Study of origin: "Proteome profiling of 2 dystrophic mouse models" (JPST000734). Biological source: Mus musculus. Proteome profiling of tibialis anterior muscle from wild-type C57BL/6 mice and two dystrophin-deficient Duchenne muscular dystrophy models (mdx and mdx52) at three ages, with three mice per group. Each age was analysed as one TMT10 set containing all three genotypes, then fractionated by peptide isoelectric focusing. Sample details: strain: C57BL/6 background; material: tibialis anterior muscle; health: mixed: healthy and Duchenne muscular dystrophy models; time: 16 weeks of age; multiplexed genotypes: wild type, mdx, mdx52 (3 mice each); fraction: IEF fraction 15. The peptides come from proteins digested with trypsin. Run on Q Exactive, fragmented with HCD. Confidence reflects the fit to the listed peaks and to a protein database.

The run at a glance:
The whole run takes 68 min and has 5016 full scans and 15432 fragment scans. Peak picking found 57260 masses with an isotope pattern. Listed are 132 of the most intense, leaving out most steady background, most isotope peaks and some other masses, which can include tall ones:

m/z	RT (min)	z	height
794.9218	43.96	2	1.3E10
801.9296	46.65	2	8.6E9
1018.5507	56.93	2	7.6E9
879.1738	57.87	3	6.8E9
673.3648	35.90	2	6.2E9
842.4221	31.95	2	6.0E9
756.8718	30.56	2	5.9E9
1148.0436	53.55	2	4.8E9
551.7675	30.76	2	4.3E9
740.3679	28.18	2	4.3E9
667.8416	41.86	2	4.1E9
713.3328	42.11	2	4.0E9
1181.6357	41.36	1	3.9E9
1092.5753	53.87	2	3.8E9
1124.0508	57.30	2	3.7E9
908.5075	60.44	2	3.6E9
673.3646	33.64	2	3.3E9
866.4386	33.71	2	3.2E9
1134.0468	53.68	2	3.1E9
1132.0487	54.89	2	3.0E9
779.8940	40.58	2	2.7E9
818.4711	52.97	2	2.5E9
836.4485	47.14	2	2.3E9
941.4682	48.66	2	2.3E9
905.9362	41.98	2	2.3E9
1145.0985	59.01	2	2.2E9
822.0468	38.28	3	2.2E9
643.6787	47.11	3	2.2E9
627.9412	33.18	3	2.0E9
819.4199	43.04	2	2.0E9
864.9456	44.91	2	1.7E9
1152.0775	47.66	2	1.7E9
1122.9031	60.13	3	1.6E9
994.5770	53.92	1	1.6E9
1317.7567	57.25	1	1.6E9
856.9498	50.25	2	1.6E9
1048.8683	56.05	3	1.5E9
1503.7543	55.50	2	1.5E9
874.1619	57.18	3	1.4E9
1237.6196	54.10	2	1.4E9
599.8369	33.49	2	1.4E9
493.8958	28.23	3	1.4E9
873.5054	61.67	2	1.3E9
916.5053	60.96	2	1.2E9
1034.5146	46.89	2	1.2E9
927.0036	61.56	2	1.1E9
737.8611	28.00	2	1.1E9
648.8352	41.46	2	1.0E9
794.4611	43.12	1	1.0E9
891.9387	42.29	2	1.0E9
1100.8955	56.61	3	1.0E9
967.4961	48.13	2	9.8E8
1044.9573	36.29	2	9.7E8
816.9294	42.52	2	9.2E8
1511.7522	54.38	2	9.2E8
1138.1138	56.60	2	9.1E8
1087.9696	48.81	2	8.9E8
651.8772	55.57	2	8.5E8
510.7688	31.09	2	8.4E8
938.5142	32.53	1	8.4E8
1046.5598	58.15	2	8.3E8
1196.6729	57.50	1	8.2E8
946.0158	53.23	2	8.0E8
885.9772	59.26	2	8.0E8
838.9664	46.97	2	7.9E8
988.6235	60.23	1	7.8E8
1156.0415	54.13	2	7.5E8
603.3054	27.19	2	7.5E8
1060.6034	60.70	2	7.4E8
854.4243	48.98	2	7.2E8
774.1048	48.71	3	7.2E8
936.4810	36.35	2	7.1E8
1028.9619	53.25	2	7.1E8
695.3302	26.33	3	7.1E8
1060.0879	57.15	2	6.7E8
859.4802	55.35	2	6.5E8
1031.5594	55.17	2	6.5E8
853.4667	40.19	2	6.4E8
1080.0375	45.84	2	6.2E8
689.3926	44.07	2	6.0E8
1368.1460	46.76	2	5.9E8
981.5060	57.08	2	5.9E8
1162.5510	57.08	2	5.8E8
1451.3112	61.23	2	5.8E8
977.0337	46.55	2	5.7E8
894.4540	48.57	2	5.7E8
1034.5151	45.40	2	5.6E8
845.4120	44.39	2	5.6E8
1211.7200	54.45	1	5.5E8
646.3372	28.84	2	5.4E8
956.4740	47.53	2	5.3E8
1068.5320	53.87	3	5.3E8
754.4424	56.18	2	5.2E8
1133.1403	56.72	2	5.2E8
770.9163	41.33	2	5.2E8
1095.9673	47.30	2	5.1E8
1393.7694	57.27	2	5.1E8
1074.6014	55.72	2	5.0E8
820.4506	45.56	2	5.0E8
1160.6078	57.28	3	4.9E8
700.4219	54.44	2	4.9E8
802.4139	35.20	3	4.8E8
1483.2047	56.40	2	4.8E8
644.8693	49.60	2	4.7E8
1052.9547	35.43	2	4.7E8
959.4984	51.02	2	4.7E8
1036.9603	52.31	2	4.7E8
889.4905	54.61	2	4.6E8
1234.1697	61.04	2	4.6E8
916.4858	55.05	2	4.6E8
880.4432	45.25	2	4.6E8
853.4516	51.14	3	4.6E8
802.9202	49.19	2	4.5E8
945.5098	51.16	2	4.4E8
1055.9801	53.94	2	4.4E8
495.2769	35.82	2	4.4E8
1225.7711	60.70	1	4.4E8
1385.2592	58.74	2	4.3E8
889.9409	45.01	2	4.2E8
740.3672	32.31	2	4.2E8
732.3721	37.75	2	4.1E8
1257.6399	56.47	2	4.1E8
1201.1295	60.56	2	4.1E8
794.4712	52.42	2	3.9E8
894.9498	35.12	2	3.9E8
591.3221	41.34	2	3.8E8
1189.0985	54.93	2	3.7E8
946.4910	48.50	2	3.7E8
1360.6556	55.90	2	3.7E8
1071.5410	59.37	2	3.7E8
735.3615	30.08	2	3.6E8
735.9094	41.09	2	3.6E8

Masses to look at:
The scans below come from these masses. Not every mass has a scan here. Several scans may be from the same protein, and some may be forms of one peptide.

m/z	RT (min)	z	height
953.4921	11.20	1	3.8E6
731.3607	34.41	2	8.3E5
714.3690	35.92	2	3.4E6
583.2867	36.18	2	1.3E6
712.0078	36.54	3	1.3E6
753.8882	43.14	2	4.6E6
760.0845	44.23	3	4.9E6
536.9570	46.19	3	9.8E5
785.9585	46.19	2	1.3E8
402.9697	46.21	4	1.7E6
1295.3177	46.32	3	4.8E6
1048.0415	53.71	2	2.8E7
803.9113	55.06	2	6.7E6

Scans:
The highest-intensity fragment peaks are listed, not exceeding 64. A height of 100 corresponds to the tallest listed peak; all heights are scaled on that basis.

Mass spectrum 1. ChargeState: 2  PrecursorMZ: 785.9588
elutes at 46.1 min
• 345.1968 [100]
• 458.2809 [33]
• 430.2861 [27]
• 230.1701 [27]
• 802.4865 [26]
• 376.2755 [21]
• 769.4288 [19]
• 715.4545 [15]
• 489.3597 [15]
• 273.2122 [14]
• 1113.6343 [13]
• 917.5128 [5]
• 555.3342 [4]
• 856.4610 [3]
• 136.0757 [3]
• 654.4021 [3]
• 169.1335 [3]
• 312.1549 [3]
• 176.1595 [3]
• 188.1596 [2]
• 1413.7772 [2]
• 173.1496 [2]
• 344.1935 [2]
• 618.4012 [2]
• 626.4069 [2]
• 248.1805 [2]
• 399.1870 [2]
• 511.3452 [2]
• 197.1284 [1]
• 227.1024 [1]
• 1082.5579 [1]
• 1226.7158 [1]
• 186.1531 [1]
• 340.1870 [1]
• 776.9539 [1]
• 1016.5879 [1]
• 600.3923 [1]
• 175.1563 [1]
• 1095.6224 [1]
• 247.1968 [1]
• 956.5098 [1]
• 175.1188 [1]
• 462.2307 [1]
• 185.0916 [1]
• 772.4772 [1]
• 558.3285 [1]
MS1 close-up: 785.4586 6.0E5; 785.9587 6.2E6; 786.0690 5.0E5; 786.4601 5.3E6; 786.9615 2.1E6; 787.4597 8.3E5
Fragment assignments: internal PV-CO = 169.1335, internal SP = 185.0916, internal PV = 197.1284, internal PE = 227.1024, tag ion = 230.1701, internal PVD = 312.1549, internal PEL = 340.1870, b1 = 345.1968, y1 = 376.2755, internal PVDS = 399.1870, a2 = 430.2861, b2 = 458.2809, y2 = 489.3597, b3 = 555.3342, y3-H2O = 600.3923, y3 = 618.4012, a4 = 626.4069, b4 = 654.4021, y4 = 715.4545, b5 = 769.4288, precursor-H2O++ = 776.9539, y5 = 802.4865, b6 = 856.4610, y6 = 917.5128, y7 = 1016.5879, b8 = 1082.5579, y8-H2O = 1095.6224, y8 = 1113.6343, y9 = 1226.7158
Best hit: (tmt)-DIPVDSPELK(tmt)
Est. probability: 99%

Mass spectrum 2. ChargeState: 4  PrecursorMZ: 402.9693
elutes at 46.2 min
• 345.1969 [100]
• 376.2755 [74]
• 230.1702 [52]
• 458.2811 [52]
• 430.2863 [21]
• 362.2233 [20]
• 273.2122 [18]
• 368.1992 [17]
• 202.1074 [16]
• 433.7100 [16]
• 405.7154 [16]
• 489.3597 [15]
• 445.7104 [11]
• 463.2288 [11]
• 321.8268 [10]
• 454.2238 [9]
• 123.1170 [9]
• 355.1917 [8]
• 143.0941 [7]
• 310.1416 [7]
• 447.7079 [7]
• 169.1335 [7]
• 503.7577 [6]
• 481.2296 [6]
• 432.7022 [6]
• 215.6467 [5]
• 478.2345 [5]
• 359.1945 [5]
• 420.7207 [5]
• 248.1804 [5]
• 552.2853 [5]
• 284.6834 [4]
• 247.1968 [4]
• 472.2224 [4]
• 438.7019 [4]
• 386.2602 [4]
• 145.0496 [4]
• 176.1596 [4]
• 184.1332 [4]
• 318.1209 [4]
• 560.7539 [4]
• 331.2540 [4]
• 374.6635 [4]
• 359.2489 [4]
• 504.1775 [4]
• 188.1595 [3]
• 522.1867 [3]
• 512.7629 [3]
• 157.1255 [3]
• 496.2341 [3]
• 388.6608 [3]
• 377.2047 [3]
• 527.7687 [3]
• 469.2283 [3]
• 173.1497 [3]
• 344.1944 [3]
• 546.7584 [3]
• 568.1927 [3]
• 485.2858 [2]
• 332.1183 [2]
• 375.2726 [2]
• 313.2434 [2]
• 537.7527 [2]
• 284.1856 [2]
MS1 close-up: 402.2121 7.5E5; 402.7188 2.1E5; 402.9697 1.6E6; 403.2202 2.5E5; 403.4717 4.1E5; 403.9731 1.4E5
Compared with scan 1, this peptide measures about 37.95 Da heavier. Recurring here: scan 1's b1, b2, y1 and y2.
Fragment assignments: tag ion = 230.1702, b1 = 345.1969, y1-NH3 = 359.2489, y4-H2O++ = 368.1992, y1 = 376.2755, y4++ = 377.2047, y5++ = 420.7207, a2 = 430.2863, b2 = 458.2811, y6-H2O++ = 469.2283, y6++ = 478.2345, y2 = 489.3597, y7++ = 527.7687
Best hit: (tmt)-DIPVDSPELK(tmt) with a calcium ion in place of two protons (+37.947 Da) (unlocalised)
Est. probability: 90%

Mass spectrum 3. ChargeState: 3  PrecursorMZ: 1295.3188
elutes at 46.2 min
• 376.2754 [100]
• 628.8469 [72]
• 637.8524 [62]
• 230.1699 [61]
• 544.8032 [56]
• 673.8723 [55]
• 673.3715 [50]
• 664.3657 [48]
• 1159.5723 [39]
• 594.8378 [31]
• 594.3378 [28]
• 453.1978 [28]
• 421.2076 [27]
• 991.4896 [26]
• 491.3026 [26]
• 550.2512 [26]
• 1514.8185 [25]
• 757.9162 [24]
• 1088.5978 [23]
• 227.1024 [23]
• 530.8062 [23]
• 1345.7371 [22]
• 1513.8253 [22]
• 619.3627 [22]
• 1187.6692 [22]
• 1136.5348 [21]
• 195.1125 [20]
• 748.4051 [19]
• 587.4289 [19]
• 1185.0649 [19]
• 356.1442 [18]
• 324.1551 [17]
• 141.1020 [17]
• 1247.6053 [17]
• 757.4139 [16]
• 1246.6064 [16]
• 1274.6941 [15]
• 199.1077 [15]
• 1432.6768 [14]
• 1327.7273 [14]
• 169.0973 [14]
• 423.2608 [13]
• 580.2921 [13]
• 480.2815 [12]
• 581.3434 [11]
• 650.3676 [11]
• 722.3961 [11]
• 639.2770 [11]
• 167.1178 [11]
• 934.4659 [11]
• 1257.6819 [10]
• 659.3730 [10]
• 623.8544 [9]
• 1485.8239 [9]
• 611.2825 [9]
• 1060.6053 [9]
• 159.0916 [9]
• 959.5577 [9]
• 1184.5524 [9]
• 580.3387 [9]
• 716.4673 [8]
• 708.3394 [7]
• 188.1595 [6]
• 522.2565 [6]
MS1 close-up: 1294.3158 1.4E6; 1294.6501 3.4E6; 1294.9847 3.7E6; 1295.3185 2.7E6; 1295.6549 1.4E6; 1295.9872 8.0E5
Fragment assignments: internal AP-CO = 141.1020, immonium W = 159.0916, internal PP-CO = 167.1178, internal AP = 169.0973, internal PP = 195.1125, internal PE-CO = 199.1077, internal PE = 227.1024, tag ion = 230.1699, internal PPE = 324.1551, internal PEE = 356.1442, y1 = 376.2754, internal PPPE = 421.2076, b3++ = 423.2608, internal PPEE = 453.1978, b4++ = 480.2815, y2 = 491.3026, b5++ = 544.8032, internal PPPEE = 550.2512, y9++ = 580.2921, b1 = 587.4289, b6++ = 594.3378, b6++ isotope = 594.8378, y3 = 619.3627, b7-H2O++ = 628.8469, b7++ = 637.8524, internal PPEEW = 639.2770, b8-H2O++ = 664.3657, b8++ = 673.3715, b8++ isotope = 673.8723, b2 = 716.4673, y4 = 748.4051, b10++ = 757.4139, b10++ isotope = 757.9162, y6 = 934.4659, b4 = 959.5577, y7 = 991.4896, a5 = 1060.6053, b5 = 1088.5978, y9 = 1159.5723, y20++ = 1184.5524, b6 = 1187.6692, y10 = 1246.6064, y10 isotope = 1247.6053, b7-NH3 = 1257.6819, b7 = 1274.6941, b8-H2O = 1327.7273, b8 = 1345.7371, y12 = 1432.6768, a10 = 1485.8239, b10 = 1513.8253, b10 isotope = 1514.8185
Best hit: (tmt)-K(tmt)EENEVSAPAPPPEEWSLGESPAGGEEQDK(tmt) isolated at M+3
Est. probability: 99%

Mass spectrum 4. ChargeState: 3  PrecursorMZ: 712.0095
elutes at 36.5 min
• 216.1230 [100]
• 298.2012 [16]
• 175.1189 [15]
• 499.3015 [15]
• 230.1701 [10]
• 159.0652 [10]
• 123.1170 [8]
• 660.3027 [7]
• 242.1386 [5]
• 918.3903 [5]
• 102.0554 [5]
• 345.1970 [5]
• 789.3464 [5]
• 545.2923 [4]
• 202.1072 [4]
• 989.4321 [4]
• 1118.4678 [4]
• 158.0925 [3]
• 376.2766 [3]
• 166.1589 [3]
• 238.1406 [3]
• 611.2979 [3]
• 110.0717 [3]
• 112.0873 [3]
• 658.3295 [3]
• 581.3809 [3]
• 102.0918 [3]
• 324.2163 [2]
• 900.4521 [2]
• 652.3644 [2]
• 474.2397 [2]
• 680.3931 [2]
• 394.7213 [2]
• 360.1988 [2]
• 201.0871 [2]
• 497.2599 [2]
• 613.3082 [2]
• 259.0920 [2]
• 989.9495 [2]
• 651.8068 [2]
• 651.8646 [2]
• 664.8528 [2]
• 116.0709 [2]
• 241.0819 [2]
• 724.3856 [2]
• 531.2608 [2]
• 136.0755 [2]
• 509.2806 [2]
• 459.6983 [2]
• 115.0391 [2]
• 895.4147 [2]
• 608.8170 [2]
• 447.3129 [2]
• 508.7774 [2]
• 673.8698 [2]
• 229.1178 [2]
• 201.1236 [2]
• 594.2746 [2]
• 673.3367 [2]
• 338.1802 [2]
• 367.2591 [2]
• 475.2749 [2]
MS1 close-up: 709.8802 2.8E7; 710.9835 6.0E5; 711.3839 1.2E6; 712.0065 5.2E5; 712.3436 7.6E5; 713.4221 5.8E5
Fragment assignments: immonium E = 102.0554, immonium R-NH3 = 112.0873, y1-NH3 = 158.0925, y1 = 175.1189, tag ion = 230.1701, y4++ = 238.1406, y6++ = 338.1802, b1 = 345.1970, y7++ = 394.7213, b2 = 474.2397, y4 = 475.2749, y9++ = 508.7774, y9++ isotope = 509.2806, b3 = 531.2608, y11++ = 608.8170, y6-NH3 = 658.3295, b4 = 660.3027, y12++ = 673.3367, b5 = 789.3464, y16++ = 895.4147, y8-NH3 = 900.4521, b6 = 918.3903, b7 = 989.4321, b8 = 1118.4678
Best hit: (tmt)-DEGEEEAEVELAESGRR
Est. probability: 99%

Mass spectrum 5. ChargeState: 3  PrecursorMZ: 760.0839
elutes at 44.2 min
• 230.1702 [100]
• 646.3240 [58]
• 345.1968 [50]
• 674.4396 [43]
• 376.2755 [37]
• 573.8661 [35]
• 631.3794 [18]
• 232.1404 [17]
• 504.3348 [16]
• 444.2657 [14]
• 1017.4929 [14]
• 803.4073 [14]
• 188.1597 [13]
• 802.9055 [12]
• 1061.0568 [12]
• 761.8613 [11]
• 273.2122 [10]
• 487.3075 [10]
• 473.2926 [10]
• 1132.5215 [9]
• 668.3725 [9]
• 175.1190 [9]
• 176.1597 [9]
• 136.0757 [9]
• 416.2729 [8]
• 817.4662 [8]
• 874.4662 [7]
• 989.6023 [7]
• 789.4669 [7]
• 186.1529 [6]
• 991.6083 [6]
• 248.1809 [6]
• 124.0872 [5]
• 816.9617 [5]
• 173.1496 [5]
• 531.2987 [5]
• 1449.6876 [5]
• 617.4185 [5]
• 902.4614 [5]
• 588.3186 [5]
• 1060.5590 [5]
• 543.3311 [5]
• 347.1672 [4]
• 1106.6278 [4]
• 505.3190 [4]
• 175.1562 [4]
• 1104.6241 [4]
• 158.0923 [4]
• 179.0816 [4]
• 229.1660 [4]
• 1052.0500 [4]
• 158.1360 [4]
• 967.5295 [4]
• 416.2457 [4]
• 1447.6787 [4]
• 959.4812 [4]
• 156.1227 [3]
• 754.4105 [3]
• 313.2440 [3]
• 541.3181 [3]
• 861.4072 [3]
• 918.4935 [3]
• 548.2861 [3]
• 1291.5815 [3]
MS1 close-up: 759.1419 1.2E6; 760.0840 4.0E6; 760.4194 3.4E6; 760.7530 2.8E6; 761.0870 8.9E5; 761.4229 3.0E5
Fragment assignments: tag ion = 230.1702, b1 = 345.1968, y1 = 376.2755, a2 = 416.2729, b2 = 444.2657, internal DK(tmt) = 473.2926, y2-NH3 = 487.3075, y2 = 504.3348, b3 = 531.2987, y6++ = 573.8661, internal DDK(tmt) = 588.3186, y3 = 617.4185, y7++ = 631.3794, b4 = 646.3240, y4 = 674.4396, precursor-NH3+++ = 754.4105, y5 = 789.4669, b10++ = 802.9055, b10++ isotope = 803.4073, y10++ = 816.9617, y10++ isotope = 817.4662, a6 = 874.4662, b6 = 902.4614, y13++ = 967.5295, b7 = 1017.4929, b8 = 1132.5215
Best hit: (tmt)-DVSDIE(me)DDK(tmt)DGIQK(tmt)
Est. probability: 85%

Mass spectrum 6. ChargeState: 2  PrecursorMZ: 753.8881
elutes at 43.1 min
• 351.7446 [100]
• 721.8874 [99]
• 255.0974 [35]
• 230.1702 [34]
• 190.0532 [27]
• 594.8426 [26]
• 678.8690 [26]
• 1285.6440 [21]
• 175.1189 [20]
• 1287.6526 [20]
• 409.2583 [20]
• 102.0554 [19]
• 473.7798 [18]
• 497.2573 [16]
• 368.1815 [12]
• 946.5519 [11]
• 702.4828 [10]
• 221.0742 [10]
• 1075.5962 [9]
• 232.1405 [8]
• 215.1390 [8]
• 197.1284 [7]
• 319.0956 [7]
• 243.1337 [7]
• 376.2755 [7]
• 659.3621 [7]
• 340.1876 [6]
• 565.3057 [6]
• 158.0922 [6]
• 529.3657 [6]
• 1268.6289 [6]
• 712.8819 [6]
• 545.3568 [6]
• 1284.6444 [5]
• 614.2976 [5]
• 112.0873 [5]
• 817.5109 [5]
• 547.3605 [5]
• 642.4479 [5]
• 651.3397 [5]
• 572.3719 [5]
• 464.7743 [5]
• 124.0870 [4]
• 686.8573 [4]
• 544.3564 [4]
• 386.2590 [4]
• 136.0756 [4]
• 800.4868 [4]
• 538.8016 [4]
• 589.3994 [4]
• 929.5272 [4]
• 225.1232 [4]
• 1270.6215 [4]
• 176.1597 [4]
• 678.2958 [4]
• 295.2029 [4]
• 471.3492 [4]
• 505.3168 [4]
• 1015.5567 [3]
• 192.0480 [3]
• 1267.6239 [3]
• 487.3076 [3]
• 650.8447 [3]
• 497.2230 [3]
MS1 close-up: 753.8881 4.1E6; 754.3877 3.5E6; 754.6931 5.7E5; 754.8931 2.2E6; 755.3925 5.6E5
Fragment assignments: immonium E = 102.0554, immonium R-NH3 = 112.0873, y1-NH3 = 158.0922, y1 = 175.1189, b1 = 190.0532, tag ion = 230.1702, y2 = 232.1405, b2-CH4SO = 255.0974, b2 = 319.0956, b3-CH4SO = 368.1815, y5++ = 409.2583, y6-H2O++ = 464.7743, y6++ = 473.7798, b4-CH4SO = 497.2230, y3-NH3 = 572.3719, y3 = 589.3994, y8++ = 594.8426, y9-NH3++ = 650.8447, y9++ = 659.3621, y4 = 702.4828, precursor-CH4SO++ = 721.8874, y5-NH3 = 800.4868, y5 = 817.5109, y6-NH3 = 929.5272, y6 = 946.5519, y7 = 1075.5962
Best hit: (ac)-M(ox)ELEEDLK(tmt)GR
Est. probability: 99%

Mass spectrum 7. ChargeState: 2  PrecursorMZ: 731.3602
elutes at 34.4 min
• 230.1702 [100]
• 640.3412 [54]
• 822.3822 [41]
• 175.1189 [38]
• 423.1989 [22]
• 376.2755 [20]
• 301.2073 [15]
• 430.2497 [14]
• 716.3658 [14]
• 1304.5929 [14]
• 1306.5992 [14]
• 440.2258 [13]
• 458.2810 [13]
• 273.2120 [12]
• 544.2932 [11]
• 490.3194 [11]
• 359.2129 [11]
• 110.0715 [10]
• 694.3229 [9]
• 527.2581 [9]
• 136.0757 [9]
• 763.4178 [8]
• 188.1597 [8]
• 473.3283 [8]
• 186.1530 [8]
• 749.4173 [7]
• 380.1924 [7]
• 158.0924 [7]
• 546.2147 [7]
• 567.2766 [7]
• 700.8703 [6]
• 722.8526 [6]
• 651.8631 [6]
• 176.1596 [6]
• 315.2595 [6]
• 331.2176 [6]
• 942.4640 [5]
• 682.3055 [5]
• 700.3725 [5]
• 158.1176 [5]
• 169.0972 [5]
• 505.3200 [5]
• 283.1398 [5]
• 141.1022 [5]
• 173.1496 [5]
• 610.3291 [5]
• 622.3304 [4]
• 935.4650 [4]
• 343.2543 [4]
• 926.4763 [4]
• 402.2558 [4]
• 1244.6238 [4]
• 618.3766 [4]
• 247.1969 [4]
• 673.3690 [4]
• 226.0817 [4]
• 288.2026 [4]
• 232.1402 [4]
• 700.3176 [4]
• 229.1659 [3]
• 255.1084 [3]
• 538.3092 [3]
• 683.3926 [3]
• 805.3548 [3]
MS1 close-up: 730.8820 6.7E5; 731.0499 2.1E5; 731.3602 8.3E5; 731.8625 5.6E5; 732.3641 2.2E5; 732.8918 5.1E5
Fragment assignments: immonium Y = 136.0757, y1-NH3 = 158.0924, y1 = 175.1189, tag ion = 230.1702, y2-NH3 = 255.1084, a1 = 273.2120, b1 = 301.2073, a2 = 402.2558, y4-NH3 = 423.1989, b2 = 430.2497, y4 = 440.2258, y5 = 527.2581, b3 = 544.2932, y6-H2O = 622.3304, y6 = 640.3412, precursor-NH3++ = 722.8526, b5-NH3 = 805.3548, b5 = 822.3822, b6 = 935.4650
Best hit: (tmt)-AENYDISPAD(-h2o)R
Est. probability: 90%

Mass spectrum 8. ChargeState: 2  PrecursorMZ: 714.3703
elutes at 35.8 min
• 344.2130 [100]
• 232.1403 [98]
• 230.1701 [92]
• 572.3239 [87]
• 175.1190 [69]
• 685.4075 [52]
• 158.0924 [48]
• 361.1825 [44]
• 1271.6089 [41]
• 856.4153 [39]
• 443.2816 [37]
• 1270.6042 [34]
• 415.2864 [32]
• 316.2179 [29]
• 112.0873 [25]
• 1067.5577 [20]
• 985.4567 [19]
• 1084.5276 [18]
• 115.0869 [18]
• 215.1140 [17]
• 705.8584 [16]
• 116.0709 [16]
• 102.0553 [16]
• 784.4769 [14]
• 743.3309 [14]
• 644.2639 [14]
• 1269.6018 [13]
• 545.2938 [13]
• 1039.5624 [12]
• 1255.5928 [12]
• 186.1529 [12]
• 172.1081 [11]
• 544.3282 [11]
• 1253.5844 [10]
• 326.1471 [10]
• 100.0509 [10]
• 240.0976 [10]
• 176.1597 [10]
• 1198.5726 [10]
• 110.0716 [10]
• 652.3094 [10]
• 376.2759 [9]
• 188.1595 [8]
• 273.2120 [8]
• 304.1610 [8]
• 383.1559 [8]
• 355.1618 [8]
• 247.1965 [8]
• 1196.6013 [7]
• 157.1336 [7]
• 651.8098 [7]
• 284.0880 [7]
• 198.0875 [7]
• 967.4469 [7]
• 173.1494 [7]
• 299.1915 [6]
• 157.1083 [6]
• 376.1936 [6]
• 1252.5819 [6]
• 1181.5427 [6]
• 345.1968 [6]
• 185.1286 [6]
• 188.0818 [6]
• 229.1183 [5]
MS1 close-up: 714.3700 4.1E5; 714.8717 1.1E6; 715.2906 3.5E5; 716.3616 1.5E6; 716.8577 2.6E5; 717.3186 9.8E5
Fragment assignments: immonium E = 102.0553, immonium R-NH3 = 112.0873, y1-H2O = 157.1083, y1-NH3 = 158.0924, y1 = 175.1190, y2-NH3 = 215.1140, internal VE = 229.1183, tag ion = 230.1701, y2 = 232.1403, internal D(-h2o)GE = 284.0880, a1 = 316.2179, b1 = 344.2130, y3 = 361.1825, internal VD(-h2o)GE = 383.1559, a2 = 415.2864, b2 = 443.2816, a3 = 544.3282, b3 = 572.3239, y6 = 644.2639, b4 = 685.4075, precursor-NH3++ = 705.8584, y7 = 743.3309, b5 = 784.4769, y8 = 856.4153, y9-H2O = 967.4469, y9 = 985.4567, a8 = 1039.5624, b8 = 1067.5577, y10 = 1084.5276, b9 = 1196.6013
Best hit: (tmt)-NVELVD(-h2o)GEEGR
Est. probability: 75%
Lower-ranked matches: (tmt)-NVELVDGE(-h2o)EGR [10%]
Too few site-determining ions to place the modification firmly.

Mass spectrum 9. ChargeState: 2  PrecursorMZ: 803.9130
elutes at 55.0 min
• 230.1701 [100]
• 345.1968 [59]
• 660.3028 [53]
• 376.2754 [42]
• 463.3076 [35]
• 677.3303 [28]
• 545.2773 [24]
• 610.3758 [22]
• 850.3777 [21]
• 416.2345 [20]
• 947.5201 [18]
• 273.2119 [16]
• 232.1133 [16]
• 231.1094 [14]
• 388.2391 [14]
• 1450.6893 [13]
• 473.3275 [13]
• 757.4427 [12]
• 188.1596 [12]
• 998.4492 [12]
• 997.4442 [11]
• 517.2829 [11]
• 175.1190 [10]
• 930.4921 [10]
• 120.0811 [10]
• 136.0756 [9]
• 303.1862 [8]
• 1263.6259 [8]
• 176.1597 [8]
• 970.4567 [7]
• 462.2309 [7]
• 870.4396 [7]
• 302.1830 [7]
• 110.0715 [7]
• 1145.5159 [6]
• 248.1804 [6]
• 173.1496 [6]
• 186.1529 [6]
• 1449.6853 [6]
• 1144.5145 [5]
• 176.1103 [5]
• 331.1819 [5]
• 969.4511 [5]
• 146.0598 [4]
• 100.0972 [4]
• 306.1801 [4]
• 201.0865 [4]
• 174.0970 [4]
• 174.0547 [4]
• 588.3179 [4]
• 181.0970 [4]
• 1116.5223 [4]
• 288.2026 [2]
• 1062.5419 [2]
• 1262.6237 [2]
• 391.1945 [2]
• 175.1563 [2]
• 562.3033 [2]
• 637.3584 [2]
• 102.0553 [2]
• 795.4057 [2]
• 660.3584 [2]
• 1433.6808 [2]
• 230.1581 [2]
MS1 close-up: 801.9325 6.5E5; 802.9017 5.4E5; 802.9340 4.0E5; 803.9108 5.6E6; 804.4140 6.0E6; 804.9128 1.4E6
Fragment assignments: immonium E = 102.0553, immonium F = 120.0811, internal AE = 201.0865, tag ion = 230.1701, b1 = 345.1968, y1 = 376.2754, a2 = 388.2391, b2 = 416.2345, y2 = 463.3076, a3 = 517.2829, b3 = 545.2773, y3 = 610.3758, b4 = 660.3028, y4 = 757.4427, b5 = 850.3777, y5-NH3 = 930.4921, y5 = 947.5201, a6 = 969.4511, b6 = 997.4442, b6 isotope = 998.4492, y6 = 1062.5419, a7 = 1116.5223, b7 = 1144.5145, b7 isotope = 1145.5159, y8 = 1262.6237
Best hit: (tmt)-DAEDW(kyn)FFSK(tmt)
Est. probability: 90%

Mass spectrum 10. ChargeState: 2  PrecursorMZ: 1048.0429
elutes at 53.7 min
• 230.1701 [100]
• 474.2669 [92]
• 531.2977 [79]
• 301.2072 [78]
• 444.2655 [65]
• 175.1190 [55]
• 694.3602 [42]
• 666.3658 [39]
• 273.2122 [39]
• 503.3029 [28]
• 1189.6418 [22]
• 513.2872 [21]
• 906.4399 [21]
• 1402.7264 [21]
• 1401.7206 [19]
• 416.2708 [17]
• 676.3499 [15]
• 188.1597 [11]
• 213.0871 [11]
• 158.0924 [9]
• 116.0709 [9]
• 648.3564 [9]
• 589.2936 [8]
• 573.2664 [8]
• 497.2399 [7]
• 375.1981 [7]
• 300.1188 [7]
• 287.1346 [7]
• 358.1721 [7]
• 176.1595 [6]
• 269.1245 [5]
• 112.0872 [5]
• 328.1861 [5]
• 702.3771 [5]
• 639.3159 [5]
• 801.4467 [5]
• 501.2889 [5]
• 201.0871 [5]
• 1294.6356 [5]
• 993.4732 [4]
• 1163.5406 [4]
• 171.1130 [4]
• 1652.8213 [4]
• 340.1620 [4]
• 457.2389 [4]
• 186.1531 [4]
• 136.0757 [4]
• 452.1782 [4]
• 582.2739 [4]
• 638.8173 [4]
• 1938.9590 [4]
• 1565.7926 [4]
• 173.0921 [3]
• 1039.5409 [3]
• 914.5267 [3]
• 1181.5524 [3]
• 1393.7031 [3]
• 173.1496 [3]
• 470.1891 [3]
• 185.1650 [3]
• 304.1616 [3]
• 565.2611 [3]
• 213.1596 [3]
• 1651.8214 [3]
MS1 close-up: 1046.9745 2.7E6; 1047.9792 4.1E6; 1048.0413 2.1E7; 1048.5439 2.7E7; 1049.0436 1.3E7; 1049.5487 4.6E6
Fragment assignments: immonium R-NH3 = 112.0872, immonium Y = 136.0757, y1-NH3 = 158.0924, internal VA = 171.1130, internal AE-CO = 173.0921, y1 = 175.1190, internal LV-CO = 185.1650, internal AE = 201.0871, internal PD = 213.0871, internal LV = 213.1596, tag ion = 230.1701, a1 = 273.2122, y2-NH3 = 287.1346, internal PDS = 300.1188, b1 = 301.2072, y2 = 304.1616, internal VID = 328.1861, y3-NH3 = 358.1721, y3 = 375.1981, a2 = 416.2708, b2 = 444.2655, y4-NH3 = 457.2389, y4 = 474.2669, a3 = 503.3029, b3-H2O = 513.2872, b3 = 531.2977, y5 = 589.2936, a4 = 666.3658, b4-H2O = 676.3499, b4 = 694.3602, y6 = 702.3771, y7 = 801.4467, b6 = 906.4399, y8 = 914.5267, b7 = 993.4732, b9-H2O = 1163.5406, b9 = 1181.5524, y11 = 1189.6418, b10 = 1294.6356, b11 = 1393.7031, y13 = 1401.7206, y13 isotope = 1402.7264, y15 = 1651.8214, y15 isotope = 1652.8213
Best hit: (tmt)-AE(me)SYPDSSTLVIDVAER
Est. probability: 90%

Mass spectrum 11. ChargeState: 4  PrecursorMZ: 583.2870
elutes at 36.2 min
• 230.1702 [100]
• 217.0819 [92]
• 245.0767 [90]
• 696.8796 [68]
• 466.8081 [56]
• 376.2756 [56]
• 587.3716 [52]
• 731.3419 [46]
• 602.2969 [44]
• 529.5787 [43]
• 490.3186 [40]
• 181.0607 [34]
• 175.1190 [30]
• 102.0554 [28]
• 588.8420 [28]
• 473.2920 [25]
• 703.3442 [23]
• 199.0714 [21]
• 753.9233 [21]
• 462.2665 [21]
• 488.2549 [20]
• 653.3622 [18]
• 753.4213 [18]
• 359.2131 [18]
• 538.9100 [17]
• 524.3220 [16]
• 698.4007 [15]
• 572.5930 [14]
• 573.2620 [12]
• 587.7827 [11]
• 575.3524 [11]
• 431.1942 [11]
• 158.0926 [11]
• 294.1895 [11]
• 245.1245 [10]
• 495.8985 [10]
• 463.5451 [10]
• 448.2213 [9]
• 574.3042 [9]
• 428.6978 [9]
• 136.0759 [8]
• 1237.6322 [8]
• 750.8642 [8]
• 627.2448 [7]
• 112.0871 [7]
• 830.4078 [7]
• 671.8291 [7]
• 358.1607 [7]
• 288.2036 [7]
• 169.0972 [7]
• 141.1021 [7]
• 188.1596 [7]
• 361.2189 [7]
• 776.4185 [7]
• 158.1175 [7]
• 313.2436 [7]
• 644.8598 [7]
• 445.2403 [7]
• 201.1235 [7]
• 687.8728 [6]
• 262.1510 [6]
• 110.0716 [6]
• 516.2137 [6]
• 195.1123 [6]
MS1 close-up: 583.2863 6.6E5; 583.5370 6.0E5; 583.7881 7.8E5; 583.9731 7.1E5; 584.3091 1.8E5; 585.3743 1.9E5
Fragment assignments: immonium E = 102.0554, tag ion = 230.1702, y3++ = 294.1895, b1 = 359.2131, y1 = 376.2756, y2-NH3 = 473.2920, b2 = 488.2549, y2 = 490.3186, a3 = 574.3042, y3 = 587.3716, y8++ = 587.7827, b3 = 602.2969, internal PAPPPE(ca) = 627.2448, y10++ = 671.8291, y4-H2O = 698.4007, a4 = 703.3442, b4 = 731.3419, y12++ = 750.8642, b5 = 830.4078
Best hit: (tmt)-EENEVSAPAPPPEEPNK(tmt) + a calcium ion in place of two protons (+37.947 Da) (site open)
Est. probability: 90%

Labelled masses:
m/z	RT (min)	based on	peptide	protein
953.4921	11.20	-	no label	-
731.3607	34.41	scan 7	(tmt)-AENYDISPAD(-h2o)R	Uba1
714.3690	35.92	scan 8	(tmt)-NVELVD(-h2o)GEEGR (site uncertain)	Hk2
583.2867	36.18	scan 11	(tmt)-EENEVSAPAPPPEEPNK(tmt) and a calcium ion in place of two protons (+37.947 Da), position not fixed by the fragments	Mybpc1
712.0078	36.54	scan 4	(tmt)-DEGEEEAEVELAESGRR	Myh14
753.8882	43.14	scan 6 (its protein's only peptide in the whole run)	(ac)-M(ox)ELEEDLK(tmt)GR	Abcb1a (rests on one peptide)
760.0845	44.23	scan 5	(tmt)-DVSDIE(me)DDK(tmt)DGIQK(tmt)	Hk2
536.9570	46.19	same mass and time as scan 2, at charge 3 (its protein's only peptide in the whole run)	(tmt)-DIPVDSPELK(tmt) and a calcium ion in place of two protons (+37.947 Da), position not fixed by the fragments	Kng1 (rests on one peptide)
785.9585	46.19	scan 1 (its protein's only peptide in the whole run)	(tmt)-DIPVDSPELK(tmt)	Kng1 (rests on one peptide)
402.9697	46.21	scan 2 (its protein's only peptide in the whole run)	(tmt)-DIPVDSPELK(tmt) + a calcium ion in place of two protons (+37.947 Da) (site open)	Kng1 (rests on one peptide)
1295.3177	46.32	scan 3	(tmt)-K(tmt)EENEVSAPAPPPEEWSLGESPAGGEEQDK(tmt) isolated at M+3	a variant or close relative of Mybpc1
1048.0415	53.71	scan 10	(tmt)-AE(me)SYPDSSTLVIDVAER	Mybpc1
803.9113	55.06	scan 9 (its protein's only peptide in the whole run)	(tmt)-DAEDW(kyn)FFSK(tmt)	Krt17 (or a close relative), a contaminant (rests on one peptide)

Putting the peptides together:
- Scans 3, 10 and 11: 3 peptides of Myosin-binding protein C, slow-type (Mybpc1, Q6P6L5) or of its close relatives.
- Scans 5 and 8: 2 peptides of Hexokinase-2 (Hk2, O08528). These scans cover residues 338-351 and 692-702 of its 917 residues.